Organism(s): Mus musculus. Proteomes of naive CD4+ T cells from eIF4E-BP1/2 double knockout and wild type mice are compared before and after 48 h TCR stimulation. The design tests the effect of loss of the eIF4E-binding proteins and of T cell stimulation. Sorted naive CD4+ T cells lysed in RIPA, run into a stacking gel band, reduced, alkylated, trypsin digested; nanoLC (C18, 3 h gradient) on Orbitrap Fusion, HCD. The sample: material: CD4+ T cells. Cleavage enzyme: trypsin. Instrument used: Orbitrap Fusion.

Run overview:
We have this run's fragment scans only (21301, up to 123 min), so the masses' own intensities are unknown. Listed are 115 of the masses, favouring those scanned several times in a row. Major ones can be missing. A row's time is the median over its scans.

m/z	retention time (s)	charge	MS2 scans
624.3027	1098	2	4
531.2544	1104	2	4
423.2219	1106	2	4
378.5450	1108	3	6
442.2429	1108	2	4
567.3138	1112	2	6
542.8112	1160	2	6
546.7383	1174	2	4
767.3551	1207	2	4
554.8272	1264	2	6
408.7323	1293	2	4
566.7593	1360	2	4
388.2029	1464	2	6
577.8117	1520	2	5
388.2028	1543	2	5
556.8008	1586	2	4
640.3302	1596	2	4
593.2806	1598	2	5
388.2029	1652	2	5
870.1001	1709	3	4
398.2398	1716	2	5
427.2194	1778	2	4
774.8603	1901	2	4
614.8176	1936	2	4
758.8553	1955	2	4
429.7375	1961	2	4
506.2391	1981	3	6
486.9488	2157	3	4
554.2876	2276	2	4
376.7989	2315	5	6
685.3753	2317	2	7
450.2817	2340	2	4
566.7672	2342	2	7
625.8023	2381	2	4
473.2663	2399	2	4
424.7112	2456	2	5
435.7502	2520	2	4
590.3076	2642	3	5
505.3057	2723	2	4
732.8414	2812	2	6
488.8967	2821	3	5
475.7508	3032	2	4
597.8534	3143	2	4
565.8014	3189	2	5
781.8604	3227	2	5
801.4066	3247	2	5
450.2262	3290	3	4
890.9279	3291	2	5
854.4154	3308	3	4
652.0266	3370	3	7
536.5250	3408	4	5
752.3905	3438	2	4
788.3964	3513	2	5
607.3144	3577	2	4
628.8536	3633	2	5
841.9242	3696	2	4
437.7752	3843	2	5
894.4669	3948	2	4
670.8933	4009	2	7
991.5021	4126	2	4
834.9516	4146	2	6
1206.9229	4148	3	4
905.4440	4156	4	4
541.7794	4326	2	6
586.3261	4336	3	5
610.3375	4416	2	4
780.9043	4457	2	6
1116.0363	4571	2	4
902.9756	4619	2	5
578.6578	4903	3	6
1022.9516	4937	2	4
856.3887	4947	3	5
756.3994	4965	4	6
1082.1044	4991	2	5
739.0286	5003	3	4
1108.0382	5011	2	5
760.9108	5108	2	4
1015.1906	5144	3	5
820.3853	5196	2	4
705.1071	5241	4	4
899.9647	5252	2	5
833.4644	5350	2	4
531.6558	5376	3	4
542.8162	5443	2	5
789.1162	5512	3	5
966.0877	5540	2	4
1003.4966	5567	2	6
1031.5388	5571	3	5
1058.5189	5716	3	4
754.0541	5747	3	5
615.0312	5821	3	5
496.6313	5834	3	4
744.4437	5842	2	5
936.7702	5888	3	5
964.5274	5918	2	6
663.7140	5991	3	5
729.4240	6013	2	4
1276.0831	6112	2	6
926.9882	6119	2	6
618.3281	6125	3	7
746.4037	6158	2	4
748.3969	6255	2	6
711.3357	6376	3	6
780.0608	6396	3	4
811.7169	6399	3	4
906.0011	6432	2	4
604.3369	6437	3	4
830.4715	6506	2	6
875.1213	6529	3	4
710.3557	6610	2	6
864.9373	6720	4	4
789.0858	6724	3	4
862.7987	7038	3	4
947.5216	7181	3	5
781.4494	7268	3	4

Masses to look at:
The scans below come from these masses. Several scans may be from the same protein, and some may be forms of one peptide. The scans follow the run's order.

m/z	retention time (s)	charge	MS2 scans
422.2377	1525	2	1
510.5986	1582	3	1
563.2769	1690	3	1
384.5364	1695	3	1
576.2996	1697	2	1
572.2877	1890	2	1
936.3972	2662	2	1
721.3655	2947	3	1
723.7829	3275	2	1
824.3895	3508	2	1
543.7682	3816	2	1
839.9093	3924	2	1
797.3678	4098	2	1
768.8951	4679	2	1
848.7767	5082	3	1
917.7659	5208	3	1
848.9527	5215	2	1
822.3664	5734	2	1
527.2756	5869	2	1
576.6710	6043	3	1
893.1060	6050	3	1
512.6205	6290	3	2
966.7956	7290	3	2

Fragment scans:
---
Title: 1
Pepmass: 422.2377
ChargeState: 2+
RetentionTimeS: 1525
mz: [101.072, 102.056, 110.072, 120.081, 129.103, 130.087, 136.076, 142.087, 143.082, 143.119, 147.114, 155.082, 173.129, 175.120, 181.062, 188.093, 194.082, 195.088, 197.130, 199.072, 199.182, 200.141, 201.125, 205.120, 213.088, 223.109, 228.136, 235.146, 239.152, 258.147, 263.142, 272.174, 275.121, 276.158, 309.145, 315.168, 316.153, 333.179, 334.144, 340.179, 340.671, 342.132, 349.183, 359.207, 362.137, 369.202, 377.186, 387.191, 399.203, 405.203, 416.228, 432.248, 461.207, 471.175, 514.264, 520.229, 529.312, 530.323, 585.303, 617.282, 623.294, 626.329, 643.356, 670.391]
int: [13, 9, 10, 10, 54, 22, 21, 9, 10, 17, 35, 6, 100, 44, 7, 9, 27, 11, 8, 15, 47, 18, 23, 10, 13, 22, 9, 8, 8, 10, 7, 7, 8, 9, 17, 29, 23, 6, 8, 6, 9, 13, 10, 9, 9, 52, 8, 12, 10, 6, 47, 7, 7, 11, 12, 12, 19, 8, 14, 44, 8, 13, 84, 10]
Sequences that fit:
- TVNIGPSR - high
Labelled peaks: 173.129 -> a2; 643.356 -> y6; 416.228 -> y4; 175.120 -> y1; 315.168 -> b3; 201.125 -> b2; 529.312 -> y5; 626.329 -> y6-NH3; 399.203 -> y4-NH3; 359.207 -> y3

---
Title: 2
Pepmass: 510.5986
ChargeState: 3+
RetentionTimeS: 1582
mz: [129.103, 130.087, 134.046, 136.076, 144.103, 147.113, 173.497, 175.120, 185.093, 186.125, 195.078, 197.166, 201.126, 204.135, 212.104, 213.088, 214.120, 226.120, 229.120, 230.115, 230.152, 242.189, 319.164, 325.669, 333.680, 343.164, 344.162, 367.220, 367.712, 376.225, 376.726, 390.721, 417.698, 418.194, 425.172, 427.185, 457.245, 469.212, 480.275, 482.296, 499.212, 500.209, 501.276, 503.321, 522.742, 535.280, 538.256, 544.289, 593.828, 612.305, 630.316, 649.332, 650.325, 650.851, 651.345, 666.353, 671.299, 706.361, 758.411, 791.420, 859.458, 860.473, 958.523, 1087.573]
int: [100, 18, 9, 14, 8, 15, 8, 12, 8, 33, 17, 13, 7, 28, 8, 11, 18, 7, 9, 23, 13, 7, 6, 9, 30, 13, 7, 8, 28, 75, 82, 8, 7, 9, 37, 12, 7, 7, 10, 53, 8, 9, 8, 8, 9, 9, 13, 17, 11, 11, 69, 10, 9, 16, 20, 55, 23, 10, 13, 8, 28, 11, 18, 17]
Sequences that fit:
- TQNVEVTKPDVDGK - very high
Labelled peaks: 129.103 -> y1-H2O; 630.316 -> y6; 186.125 -> y2-H2O; 204.135 -> y2; 859.458 -> y8; 230.115 -> b2; 130.087 -> y1-NH3; 958.523 -> y9; 544.289 -> y10(2+); 1087.573 -> y10; 650.851 -> y12(2+); 147.113 -> y1; 343.164 -> int NVE; 758.411 -> y7; 427.185 -> int PDVD; 593.828 -> y11(2+); 213.088 -> b2-NH3; 612.305 -> y6-H2O; 706.361 -> y13-NH3(2+); 535.280 -> y10-H2O(2+); 212.104 -> b2-H2O; 344.162 -> b3; 319.164 -> y3

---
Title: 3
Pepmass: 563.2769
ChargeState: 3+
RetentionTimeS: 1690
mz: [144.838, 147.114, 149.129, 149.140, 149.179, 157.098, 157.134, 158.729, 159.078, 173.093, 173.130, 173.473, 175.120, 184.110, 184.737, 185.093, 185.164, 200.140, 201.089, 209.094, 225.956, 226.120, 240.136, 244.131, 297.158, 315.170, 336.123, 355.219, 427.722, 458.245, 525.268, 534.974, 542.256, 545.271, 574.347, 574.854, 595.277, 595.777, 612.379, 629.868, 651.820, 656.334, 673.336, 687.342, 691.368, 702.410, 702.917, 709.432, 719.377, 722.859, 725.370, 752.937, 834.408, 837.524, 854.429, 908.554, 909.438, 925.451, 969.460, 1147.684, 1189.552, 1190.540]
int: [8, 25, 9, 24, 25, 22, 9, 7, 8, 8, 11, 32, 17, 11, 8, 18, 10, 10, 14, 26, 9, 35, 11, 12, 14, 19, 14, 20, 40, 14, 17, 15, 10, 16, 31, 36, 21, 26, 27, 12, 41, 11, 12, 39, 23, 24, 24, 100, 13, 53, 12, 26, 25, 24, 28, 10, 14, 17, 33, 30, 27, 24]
Sequences that fit:
- DKAALGYDYKGETEK - very high
Labelled peaks: 722.859 -> y13(2+); 651.820 -> y11(2+); 427.722 -> y7(2+); 687.342 -> y12(2+); 226.120 -> b2-H2O; 969.460 -> y8; 854.429 -> y7; 1189.552 -> y10; 595.777 -> y10(2+) 13C; 147.114 -> y1; 834.408 -> b8; 691.368 -> y6; 595.277 -> y10(2+); 315.170 -> b3; 185.093 -> b4-NH3(2+); 297.158 -> b3-H2O; 336.123 -> int GYD; 719.377 -> b7; 244.131 -> b2

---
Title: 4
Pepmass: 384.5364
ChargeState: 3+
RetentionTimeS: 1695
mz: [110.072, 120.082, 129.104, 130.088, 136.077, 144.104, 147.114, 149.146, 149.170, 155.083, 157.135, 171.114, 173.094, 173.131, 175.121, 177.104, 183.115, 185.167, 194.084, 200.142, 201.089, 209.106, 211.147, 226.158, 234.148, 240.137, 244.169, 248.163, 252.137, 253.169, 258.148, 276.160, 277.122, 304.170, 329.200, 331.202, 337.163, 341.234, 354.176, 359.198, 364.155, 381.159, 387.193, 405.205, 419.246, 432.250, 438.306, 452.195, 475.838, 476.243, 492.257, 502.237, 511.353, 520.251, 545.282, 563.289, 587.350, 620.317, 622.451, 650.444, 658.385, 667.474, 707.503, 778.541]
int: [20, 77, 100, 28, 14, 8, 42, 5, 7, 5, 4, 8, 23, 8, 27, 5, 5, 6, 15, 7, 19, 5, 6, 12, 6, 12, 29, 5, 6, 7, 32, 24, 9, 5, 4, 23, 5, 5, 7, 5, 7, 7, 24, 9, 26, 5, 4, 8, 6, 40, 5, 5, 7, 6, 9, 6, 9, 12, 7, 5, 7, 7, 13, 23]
Sequences that fit:
- AKFESLAEEK - very high
Labelled peaks: 129.104 -> y1-H2O; 120.082 -> immonium F; 147.114 -> y1; 476.243 -> y4; 258.148 -> y2-H2O; 130.088 -> y1-NH3; 276.160 -> y2; 387.193 -> y3-H2O; 545.282 -> b5-H2O; 405.205 -> y3; 200.142 -> b2; 364.155 -> int FES; 563.289 -> b5; 183.115 -> b2-NH3; 329.200 -> b3-H2O

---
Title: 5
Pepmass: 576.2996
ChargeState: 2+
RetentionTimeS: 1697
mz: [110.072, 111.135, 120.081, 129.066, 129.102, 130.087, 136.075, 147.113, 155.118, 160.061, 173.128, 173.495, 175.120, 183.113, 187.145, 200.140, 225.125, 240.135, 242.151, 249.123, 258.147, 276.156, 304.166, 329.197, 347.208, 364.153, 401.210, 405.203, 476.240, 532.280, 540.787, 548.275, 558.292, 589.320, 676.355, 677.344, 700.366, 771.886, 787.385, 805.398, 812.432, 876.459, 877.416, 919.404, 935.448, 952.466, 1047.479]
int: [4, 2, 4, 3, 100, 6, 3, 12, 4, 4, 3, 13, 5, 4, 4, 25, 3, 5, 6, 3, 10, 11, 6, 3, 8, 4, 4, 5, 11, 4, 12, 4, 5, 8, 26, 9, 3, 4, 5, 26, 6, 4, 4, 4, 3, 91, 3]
Same neutral mass as scan 4, in a different charge state and at about the same time. The peaks in common include scan 4's b2, y1, y2, y3 and y4.
Sequences that fit:
- AKFESLAEEK - very high
Labelled peaks: 129.102 -> y1-H2O; 952.466 -> y8; 805.398 -> y7; 200.140 -> b2; 540.787 -> y9(2+); 147.113 -> y1; 476.240 -> y4; 276.156 -> y2; 258.147 -> y2-H2O; 347.208 -> b3; 589.320 -> y5; 130.087 -> y1-NH3; 405.203 -> y3; 787.385 -> y7-H2O; 364.153 -> int FES; 876.459 -> b8; 120.081 -> immonium F; 183.113 -> b2-NH3; 935.448 -> y8-NH3; 329.197 -> b3-H2O

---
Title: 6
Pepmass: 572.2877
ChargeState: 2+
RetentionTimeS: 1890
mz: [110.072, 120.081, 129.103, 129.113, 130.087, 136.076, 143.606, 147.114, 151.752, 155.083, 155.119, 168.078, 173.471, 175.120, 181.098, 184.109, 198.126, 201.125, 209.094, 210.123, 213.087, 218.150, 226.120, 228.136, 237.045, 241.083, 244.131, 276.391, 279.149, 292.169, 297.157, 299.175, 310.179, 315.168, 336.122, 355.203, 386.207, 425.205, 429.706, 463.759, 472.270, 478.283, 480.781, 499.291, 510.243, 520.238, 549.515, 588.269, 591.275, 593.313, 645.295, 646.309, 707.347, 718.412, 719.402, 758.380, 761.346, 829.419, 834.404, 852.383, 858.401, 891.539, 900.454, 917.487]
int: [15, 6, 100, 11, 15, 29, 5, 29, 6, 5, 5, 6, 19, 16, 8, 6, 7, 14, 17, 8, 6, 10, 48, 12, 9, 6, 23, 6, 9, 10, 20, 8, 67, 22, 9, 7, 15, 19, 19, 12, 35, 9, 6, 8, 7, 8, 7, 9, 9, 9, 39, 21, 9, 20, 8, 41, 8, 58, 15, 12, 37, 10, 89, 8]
Against scan 3, this peptide measures about 544.25 Da lighter. Recurring here: scan 3's b2, b3, b8 and y1. Shifted by that mass: scan 3's y7 to 310.179 (y2 here), y8 to 425.205 (y3 here), y10 to 645.295 (y5 here).
Sequences that fit:
- DKAALGYDYK - very high
Labelled peaks: 129.103 -> y1-H2O; 900.454 -> y8; 310.179 -> y2; 829.419 -> y7; 226.120 -> b2-H2O; 758.380 -> y6; 645.295 -> y5; 147.114 -> y1; 136.076 -> immonium Y; 244.131 -> b2; 315.168 -> b3; 297.157 -> b3-H2O; 425.205 -> y3; 834.404 -> b8; 130.087 -> y1-NH3; 386.207 -> b4; 292.169 -> y2-H2O; 588.269 -> y4; 336.122 -> int GYD; 499.291 -> b5

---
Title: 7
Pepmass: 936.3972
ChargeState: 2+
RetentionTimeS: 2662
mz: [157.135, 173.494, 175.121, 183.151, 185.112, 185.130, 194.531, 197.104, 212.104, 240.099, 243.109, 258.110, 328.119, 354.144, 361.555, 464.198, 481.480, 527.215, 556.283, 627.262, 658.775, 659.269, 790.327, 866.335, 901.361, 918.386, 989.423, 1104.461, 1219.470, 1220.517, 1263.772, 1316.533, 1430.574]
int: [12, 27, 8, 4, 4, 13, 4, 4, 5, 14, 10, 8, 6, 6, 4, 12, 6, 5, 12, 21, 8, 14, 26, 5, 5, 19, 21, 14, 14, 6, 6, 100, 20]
Sequences that fit:
- ALEQNPDDAQYYC(+58.01)QR - very high
Labelled peaks: 1316.533 -> y10; 790.327 -> y5; 627.262 -> y4; 989.423 -> y7; 1430.574 -> y11; 918.386 -> y6; 1219.470 -> y9; 1104.461 -> y8; 240.099 -> int EQ-H2O; 185.130 -> b2; 464.198 -> y3; 157.135 -> a2; 556.283 -> b5; 243.109 -> int QN; 658.775 -> y10(2+); 175.121 -> y1; 258.110 -> int EQ; 328.119 -> int PDD; 527.215 -> int PDDAQ; 901.361 -> y6-NH3; 212.104 -> int NP

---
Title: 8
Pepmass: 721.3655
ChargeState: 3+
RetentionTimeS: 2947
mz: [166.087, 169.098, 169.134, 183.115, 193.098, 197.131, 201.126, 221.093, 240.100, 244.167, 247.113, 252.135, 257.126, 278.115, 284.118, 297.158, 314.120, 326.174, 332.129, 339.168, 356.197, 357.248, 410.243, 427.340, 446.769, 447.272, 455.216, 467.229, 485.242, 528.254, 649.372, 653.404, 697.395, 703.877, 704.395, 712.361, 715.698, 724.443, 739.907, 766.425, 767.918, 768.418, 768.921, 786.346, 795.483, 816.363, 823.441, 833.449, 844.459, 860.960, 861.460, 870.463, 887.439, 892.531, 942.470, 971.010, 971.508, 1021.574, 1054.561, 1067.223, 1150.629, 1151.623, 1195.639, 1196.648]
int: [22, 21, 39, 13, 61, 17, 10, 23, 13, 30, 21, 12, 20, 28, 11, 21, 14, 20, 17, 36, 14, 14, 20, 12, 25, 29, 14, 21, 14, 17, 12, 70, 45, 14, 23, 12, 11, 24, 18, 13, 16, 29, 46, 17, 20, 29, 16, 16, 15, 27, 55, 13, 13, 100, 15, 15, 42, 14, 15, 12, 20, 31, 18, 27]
Sequences that fit:
- EVQQPSM(+15.99)PVEEPAAPAQLPK - very high
Labelled peaks: 892.531 -> y9; 653.404 -> y6; 339.168 -> b3-H2O; 244.167 -> y2; 816.363 -> b7; 446.769 -> y9(2+); 724.443 -> y7; 297.158 -> int PAQ; 467.229 -> b4-H2O; 326.174 -> int PVE; 795.483 -> y8; 1150.629 -> y11; 410.243 -> int PAQL; 332.129 -> int PSM(+15.99); 528.254 -> int PSM(+15.99)PV; 455.216 -> int PVEE; 1021.574 -> y10; 314.120 -> int PSM(+15.99)-H2O; 357.248 -> y3; 356.197 -> int VQQ; 485.242 -> b4; 715.698 -> precursor-NH3(3+); 201.126 -> a2

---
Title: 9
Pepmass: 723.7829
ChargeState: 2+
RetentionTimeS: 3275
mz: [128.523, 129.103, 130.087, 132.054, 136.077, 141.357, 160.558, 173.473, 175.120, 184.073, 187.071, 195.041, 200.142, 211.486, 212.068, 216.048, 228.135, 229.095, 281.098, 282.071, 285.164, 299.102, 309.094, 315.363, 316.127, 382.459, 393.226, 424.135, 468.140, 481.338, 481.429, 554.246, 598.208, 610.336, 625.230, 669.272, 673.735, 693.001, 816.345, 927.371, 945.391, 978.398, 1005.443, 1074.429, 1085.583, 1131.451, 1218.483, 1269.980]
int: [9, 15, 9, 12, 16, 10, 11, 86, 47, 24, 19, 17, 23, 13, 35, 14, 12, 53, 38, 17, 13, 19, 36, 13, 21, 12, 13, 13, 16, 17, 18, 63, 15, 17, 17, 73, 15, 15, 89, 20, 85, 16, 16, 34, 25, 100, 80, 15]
Sequences that fit:
- NNSGEEFDC(+58.01)AFR - very high
Labelled peaks: 1131.451 -> y9; 816.345 -> y6; 945.391 -> y7; 1218.483 -> y10; 669.272 -> y5; 554.246 -> y4; 229.095 -> b2; 175.120 -> y1; 212.068 -> b2-NH3; 1074.429 -> y8; 316.127 -> b3; 927.371 -> y7-H2O; 187.071 -> int GE; 299.102 -> b3-NH3; 393.226 -> y3

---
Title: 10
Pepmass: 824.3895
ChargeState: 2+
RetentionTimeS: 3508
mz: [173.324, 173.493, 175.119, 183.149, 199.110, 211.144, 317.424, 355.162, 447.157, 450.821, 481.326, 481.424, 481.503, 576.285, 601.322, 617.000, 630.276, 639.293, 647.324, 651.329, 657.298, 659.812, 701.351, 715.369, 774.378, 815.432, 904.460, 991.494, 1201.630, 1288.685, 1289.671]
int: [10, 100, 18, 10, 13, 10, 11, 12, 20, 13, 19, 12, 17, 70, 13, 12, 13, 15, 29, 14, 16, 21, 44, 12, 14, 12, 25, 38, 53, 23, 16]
Sequences that fit:
- TPC(+58.01)SPLSGSLAPSNMK - high
Labelled peaks: 576.285 -> y5; 1201.630 -> y12; 991.494 -> y10; 647.324 -> y6; 904.460 -> y9; 447.157 -> b4; 657.298 -> b6; 639.293 -> b6-H2O; 199.110 -> b2; 601.322 -> y12(2+); 211.144 -> int PL; 183.149 -> int PL-CO

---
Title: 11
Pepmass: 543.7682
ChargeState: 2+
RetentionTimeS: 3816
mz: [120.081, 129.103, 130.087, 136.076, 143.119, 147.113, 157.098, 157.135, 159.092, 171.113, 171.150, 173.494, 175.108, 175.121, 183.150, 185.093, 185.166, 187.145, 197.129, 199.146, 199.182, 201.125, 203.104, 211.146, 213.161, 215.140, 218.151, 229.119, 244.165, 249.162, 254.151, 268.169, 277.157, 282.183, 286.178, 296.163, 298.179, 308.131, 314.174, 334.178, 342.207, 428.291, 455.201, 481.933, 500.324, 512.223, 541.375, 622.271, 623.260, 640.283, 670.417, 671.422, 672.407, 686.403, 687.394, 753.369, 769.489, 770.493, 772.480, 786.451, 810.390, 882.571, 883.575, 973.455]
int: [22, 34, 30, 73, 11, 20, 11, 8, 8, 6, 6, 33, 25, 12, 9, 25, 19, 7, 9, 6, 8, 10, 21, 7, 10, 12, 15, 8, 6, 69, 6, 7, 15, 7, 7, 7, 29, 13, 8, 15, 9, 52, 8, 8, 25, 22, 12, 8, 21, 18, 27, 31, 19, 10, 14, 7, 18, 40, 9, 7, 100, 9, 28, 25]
Sequences that fit:
- LYGIQGFC(+58.01)K - very high
Labelled peaks: 810.390 -> y7; 136.076 -> immonium Y; 249.162 -> a2; 129.103 -> y1-H2O; 130.087 -> y1-NH3; 973.455 -> y8; 512.223 -> y4; 120.081 -> immonium F; 623.260 -> y5-NH3; 147.113 -> y1; 640.283 -> y5; 277.157 -> b2; 334.178 -> b3; 308.131 -> y2; 455.201 -> y3; 753.369 -> y6
Apparently also in the isolation window: TTLVELPIAK, charge 2, m/z 542.83; its peaks: 203.104 -> b2; 218.151 -> y2; 428.291 -> y4; 541.375 -> y5; 670.417 -> y6; 769.489 -> y7; 882.571 -> y8

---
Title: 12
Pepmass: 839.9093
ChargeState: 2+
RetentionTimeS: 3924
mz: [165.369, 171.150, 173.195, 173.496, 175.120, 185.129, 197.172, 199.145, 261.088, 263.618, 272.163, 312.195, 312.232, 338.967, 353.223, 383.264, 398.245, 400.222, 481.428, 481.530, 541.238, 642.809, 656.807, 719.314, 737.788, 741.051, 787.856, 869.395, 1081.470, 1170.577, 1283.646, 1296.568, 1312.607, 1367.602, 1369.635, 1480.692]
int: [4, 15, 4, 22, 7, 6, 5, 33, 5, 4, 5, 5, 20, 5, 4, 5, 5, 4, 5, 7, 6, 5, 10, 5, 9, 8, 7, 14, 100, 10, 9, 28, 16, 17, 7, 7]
Sequences that fit:
- VVLASQPDLEC(+58.01)GFSR - high
Labelled peaks: 1081.470 -> y9; 199.145 -> b2; 1296.568 -> y11; 312.232 -> b3; 1367.602 -> y12; 171.150 -> a2; 869.395 -> y7; 175.120 -> y1; 1480.692 -> y13; 541.238 -> y9(2+); 185.129 -> int LA; 383.264 -> b4; 272.163 -> int LAS; 400.222 -> int LASQ

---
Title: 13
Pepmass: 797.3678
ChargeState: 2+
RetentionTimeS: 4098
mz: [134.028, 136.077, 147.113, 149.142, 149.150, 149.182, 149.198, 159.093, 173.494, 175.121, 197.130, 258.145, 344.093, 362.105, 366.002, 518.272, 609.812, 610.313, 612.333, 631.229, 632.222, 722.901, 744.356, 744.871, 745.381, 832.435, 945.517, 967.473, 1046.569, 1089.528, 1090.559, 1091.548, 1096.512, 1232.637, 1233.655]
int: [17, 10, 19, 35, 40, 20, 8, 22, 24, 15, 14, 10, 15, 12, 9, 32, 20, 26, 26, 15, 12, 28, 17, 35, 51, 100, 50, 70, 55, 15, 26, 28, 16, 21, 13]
Sequences that fit:
- EAC(+58.01)WTISNITAGNR - very high
Labelled peaks: 832.435 -> y8; 1046.569 -> y10; 945.517 -> y9; 518.272 -> y5; 159.093 -> immonium W; 631.229 -> b5-H2O; 175.121 -> y1; 344.093 -> b3-H2O; 362.105 -> b3

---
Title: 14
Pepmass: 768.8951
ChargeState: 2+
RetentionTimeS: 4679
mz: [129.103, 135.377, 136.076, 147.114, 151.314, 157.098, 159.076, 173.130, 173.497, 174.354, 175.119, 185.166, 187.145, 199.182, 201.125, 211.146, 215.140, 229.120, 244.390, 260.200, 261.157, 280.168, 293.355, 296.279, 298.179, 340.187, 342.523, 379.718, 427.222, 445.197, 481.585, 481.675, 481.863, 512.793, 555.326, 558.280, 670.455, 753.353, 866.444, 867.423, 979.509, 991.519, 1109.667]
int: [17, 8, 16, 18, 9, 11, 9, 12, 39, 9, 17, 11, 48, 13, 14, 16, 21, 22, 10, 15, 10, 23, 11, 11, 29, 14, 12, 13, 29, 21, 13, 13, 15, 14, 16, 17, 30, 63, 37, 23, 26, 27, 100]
Sequences that fit:
- LDTDILLGSTC(+58.01)SLK - very high
Labelled peaks: 753.353 -> y7; 866.444 -> y8; 979.509 -> y9; 229.120 -> b2; 445.197 -> b4; 147.114 -> y1; 558.280 -> b5; 129.103 -> y1-H2O; 260.200 -> y2; 201.125 -> a2

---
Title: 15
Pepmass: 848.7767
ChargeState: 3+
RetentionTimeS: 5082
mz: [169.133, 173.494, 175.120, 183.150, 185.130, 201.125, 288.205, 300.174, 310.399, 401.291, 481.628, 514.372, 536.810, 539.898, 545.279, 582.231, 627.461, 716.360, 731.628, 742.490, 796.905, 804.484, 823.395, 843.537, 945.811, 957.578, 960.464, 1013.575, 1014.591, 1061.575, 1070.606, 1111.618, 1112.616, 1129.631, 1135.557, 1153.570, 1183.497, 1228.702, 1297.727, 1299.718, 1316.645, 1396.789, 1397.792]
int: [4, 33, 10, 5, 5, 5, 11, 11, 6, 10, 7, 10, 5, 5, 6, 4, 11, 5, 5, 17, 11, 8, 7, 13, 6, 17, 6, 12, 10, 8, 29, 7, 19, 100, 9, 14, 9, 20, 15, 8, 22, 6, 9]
Sequences that fit:
- AAGIIHLGATSC(+58.01)YVGDNTDLIILR - very high
Labelled peaks: 1129.631 -> y10; 1316.645 -> b13; 1228.702 -> y11; 1112.616 -> y10-NH3; 957.578 -> y8; 742.490 -> y6; 1153.570 -> b12; 843.537 -> y7; 288.205 -> y2; 627.461 -> y5; 514.372 -> y4; 401.291 -> y3; 175.120 -> y1; 1135.557 -> b12-H2O; 804.484 -> b9; 1111.618 -> y10-H2O; 536.810 -> y9(2+)

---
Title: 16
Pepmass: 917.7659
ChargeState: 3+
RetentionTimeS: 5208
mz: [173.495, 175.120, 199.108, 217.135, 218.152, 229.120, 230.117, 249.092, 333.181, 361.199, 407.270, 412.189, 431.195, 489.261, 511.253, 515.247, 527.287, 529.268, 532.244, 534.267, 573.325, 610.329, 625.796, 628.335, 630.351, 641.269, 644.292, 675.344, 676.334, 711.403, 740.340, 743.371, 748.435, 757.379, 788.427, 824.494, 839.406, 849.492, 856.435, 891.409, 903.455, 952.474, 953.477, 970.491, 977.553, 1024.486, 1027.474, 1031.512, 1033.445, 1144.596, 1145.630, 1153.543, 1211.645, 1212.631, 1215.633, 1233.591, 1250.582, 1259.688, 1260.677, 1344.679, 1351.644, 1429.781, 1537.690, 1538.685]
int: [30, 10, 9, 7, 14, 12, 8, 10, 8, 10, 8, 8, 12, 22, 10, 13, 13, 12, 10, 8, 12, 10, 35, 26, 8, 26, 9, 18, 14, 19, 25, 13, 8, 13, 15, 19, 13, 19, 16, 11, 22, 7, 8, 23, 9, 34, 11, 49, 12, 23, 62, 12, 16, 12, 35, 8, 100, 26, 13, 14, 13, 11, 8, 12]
Sequences that fit:
- IDATQVEVNPFGETPEGQVVC(+58.01)FDAK - very high
Labelled peaks: 1250.582 -> y11; 625.796 -> y11(2+); 1024.486 -> y9; 628.335 -> b6; 641.269 -> y5; 740.340 -> y6; 970.491 -> b9; 856.435 -> b8; 218.152 -> y2; 839.406 -> y7; 757.379 -> b7; 1351.644 -> y12; 431.195 -> int PFGE; 1153.543 -> y10; 229.120 -> b2; 529.268 -> b5; 1538.685 -> y14 13C; 891.409 -> y16(2+); 532.244 -> int PFGET; 511.253 -> b5-H2O; 610.329 -> b6-H2O; 1537.690 -> y14; 333.181 -> y3; 412.189 -> int PEGQ; 953.477 -> b9-NH3; 952.474 -> b9-H2O
Apparently also in the isolation window: M(+15.99)TDQEAIQDLWQWR, charge 2, m/z 918.42; its peaks: 175.120 -> y1; 249.092 -> b2; 361.199 -> y2; 489.261 -> y3; 675.344 -> y4; 788.427 -> y5; 903.455 -> y6; 1031.512 -> y7; 1144.596 -> y8; 1215.633 -> y9; 1344.679 -> y10

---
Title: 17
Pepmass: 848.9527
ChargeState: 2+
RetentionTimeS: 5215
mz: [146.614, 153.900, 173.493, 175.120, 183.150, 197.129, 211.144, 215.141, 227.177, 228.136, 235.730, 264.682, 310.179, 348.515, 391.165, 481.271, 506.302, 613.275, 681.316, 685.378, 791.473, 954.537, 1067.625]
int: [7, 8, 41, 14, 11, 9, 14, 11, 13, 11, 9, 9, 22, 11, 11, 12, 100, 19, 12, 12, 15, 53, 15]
Sequences that fit:
- LGLNC(+58.01)AIYATIPVYK - high
Labelled peaks: 506.302 -> y4; 954.537 -> y8; 310.179 -> y2; 613.275 -> b6-NH3; 1067.625 -> y9; 791.473 -> y7; 211.144 -> int IP; 183.150 -> int IP-CO; 228.136 -> int LN; 215.141 -> int TI; 197.129 -> int PV

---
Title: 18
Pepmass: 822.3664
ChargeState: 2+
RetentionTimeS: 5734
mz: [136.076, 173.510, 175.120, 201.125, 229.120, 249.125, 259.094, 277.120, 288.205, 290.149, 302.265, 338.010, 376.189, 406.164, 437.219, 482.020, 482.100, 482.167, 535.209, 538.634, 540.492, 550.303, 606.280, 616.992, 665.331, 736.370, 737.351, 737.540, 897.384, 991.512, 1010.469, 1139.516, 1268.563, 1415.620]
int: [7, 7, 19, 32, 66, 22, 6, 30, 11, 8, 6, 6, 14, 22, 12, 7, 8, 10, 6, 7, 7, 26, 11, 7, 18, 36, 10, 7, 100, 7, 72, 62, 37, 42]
Sequences that fit:
- VEFEELC(+58.01)ADLFDR - very high
Labelled peaks: 897.384 -> y7; 1010.469 -> y8; 229.120 -> b2; 1139.516 -> y9; 1415.620 -> y11; 1268.563 -> y10; 736.370 -> y6; 201.125 -> a2; 277.120 -> int EF; 550.303 -> y4; 406.164 -> int EFE; 249.125 -> int EF-CO; 175.120 -> y1; 665.331 -> y5; 376.189 -> b3; 437.219 -> y3; 290.149 -> y2; 535.209 -> int EFEE; 259.094 -> int EE

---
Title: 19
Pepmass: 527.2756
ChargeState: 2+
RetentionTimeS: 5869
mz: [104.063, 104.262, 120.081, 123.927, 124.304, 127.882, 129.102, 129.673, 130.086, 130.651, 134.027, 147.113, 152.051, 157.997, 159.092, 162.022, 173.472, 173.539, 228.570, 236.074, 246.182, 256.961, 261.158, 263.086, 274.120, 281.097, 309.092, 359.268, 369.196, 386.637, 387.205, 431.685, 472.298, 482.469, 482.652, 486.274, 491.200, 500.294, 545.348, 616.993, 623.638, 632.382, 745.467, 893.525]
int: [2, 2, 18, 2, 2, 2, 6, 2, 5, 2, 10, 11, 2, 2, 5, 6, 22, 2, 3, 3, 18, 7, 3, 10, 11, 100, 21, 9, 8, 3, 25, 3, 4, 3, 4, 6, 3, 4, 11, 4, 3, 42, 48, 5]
Sequences that fit:
- C(+58.01)FLSWLVK - very high
Labelled peaks: 281.097 -> a2; 745.467 -> y6; 632.382 -> y5; 387.205 -> int LSW; 309.092 -> b2; 120.081 -> immonium F; 246.182 -> y2; 274.120 -> int SW; 545.348 -> y4; 147.113 -> y1; 134.027 -> a1; 359.268 -> y3; 369.196 -> int LSW-H2O; 129.102 -> y1-H2O; 486.274 -> int SWLV; 159.092 -> immonium W; 130.086 -> y1-NH3; 500.294 -> int LSWL; 491.200 -> b4-H2O

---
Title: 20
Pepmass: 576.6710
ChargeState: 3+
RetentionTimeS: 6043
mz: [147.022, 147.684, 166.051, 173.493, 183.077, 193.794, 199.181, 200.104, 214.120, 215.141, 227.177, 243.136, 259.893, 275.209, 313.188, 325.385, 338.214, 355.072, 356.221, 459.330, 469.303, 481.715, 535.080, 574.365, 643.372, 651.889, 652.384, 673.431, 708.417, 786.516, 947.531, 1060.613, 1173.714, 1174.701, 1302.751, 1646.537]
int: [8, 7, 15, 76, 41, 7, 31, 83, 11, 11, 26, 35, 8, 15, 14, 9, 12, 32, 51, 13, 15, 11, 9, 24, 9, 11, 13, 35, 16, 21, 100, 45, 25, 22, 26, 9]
Sequences that fit:
- AQIIELLC(+58.01)IVDALKK - very high
Labelled peaks: 947.531 -> y8; 200.104 -> b2; 356.221 -> int IIE; 1060.613 -> y9; 183.077 -> b2-NH3; 243.136 -> int IE; 673.431 -> y6; 199.181 -> int II-CO; 227.177 -> int II; 1302.751 -> y11; 1173.714 -> y10; 574.365 -> y5; 786.516 -> y7; 708.417 -> y12(2+); 469.303 -> int IIEL; 275.209 -> y2; 313.188 -> b3; 459.330 -> y4; 215.141 -> int IE-CO

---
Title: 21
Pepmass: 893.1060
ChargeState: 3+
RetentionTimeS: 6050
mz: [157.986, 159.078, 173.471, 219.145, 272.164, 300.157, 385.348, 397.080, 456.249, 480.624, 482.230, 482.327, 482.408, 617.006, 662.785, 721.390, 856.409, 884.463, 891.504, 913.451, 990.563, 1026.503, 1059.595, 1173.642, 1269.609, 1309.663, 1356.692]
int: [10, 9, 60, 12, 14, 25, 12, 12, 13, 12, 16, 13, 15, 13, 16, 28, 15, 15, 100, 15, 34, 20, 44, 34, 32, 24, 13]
Sequences that fit:
- AVENPTATEIQDVC(+58.01)SAVGLNAFLEK - high
Labelled peaks: 891.504 -> y8; 990.563 -> y9; 1269.609 -> b12; 721.390 -> y6; 300.157 -> b3; 1309.663 -> y12; 1026.503 -> b10; 272.164 -> a3; 456.249 -> int IQDV; 159.078 -> int SA

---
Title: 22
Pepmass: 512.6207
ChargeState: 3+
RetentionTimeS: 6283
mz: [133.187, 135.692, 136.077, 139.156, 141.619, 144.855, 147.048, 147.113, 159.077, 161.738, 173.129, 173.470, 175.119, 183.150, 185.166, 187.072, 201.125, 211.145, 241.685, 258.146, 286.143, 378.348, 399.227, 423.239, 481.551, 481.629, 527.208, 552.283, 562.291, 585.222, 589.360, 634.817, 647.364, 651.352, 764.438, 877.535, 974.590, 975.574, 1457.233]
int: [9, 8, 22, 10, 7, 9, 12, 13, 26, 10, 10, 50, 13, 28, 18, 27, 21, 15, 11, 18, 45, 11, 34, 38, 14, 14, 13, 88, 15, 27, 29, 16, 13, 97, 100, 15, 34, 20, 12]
Sequences that fit:
- DAVIYPILVEFTR - very high
Labelled peaks: 764.438 -> y6; 651.352 -> y5; 552.283 -> y4; 286.143 -> b3; 423.239 -> y3; 399.227 -> b4; 183.150 -> int PI-CO; 187.072 -> b2; 159.077 -> a2; 136.077 -> immonium Y; 258.146 -> a3; 211.145 -> int PI; 562.291 -> b5; 175.119 -> y1

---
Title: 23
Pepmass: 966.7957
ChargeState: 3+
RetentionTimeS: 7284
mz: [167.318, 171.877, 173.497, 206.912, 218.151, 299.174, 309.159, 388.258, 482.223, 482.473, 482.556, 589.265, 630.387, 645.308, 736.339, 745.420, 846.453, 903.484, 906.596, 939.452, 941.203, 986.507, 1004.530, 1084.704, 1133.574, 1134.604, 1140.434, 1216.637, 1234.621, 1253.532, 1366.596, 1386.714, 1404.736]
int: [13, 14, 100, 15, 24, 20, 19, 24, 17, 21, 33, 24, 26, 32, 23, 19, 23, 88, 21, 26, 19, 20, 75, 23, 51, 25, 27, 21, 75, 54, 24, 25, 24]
Sequences that fit:
- FDPTQFQDC(+58.01)IIQGLTETGTDLEAVAK - very high
Labelled peaks: 903.484 -> y9; 1234.621 -> y12; 1004.530 -> y10; 1253.532 -> b10; 1133.574 -> y11; 1140.434 -> b9; 630.387 -> y6; 1386.714 -> y14-H2O; 589.265 -> b5; 218.151 -> y2; 1366.596 -> b11; 1404.736 -> y14; 388.258 -> y4; 846.453 -> y8; 736.339 -> b6; 299.174 -> int IQG; 745.420 -> y7

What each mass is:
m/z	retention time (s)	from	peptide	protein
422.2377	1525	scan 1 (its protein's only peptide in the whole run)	TVNIGPSR	Themis (rests on one peptide)
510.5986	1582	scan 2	TQNVEVTKPDVDGK	Cd2ap
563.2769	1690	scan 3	DKAALGYDYKGETEK	Hcls1
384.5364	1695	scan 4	AKFESLAEEK	Hcls1
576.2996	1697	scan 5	AKFESLAEEK	Hcls1
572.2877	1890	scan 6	DKAALGYDYK	Hcls1
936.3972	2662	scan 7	ALEQNPDDAQYYC(+58.01)QR	Sugt1
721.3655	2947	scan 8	EVQQPSM(+15.99)PVEEPAAPAQLPK	Hcls1
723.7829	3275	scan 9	NNSGEEFDC(+58.01)AFR	Nsun2
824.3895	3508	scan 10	TPC(+58.01)SPLSGSLAPSNMK	Tap1
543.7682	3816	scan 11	LYGIQGFC(+58.01)K	Grpel1
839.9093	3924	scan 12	VVLASQPDLEC(+58.01)GFSR	Cpsf2
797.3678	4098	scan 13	EAC(+58.01)WTISNITAGNR	Kpna1 (or a close relative)
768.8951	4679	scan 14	LDTDILLGSTC(+58.01)SLK	Pgp
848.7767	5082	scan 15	AAGIIHLGATSC(+58.01)YVGDNTDLIILR	Adsl
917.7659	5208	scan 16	IDATQVEVNPFGETPEGQVVC(+58.01)FDAK	Suclg2
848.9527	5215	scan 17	LGLNC(+58.01)AIYATIPVYK	Cpsf2
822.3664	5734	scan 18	VEFEELC(+58.01)ADLFDR	Hyou1
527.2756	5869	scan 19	C(+58.01)FLSWLVK	Upf1
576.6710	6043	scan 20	AQIIELLC(+58.01)IVDALKK	Cd2ap
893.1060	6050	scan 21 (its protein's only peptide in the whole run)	AVENPTATEIQDVC(+58.01)SAVGLNAFLEK	Srp19 (rests on one peptide)
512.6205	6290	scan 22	DAVIYPILVEFTR	Hyou1
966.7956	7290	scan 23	FDPTQFQDC(+58.01)IIQGLTETGTDLEAVAK	Bzw1

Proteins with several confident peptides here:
- Scans 2 and 20: 2 peptides of CD2-associated protein (Cd2ap, Q9JLQ0). These scans cover residues 254-267 and 586-600 of its 637 residues.
- Scans 3, 4, 5, 6 and 8: 4 peptides of Hematopoietic lineage cell-specific protein (Hcls1, P49710). These scans cover residues 169-183, 240-249 and 277-296 of its 486 residues.
- Scans 12 and 17: 2 peptides of Cleavage and polyadenylation specificity factor subunit 2 (Cpsf2, O35218). These scans cover residues 78-92 and 325-339 of its 782 residues.
- Scans 18 and 22: 2 peptides of Hypoxia up-regulated protein 1 (Hyou1, Q9JKR6). These scans cover residues 346-358 and 439-451 of its 999 residues.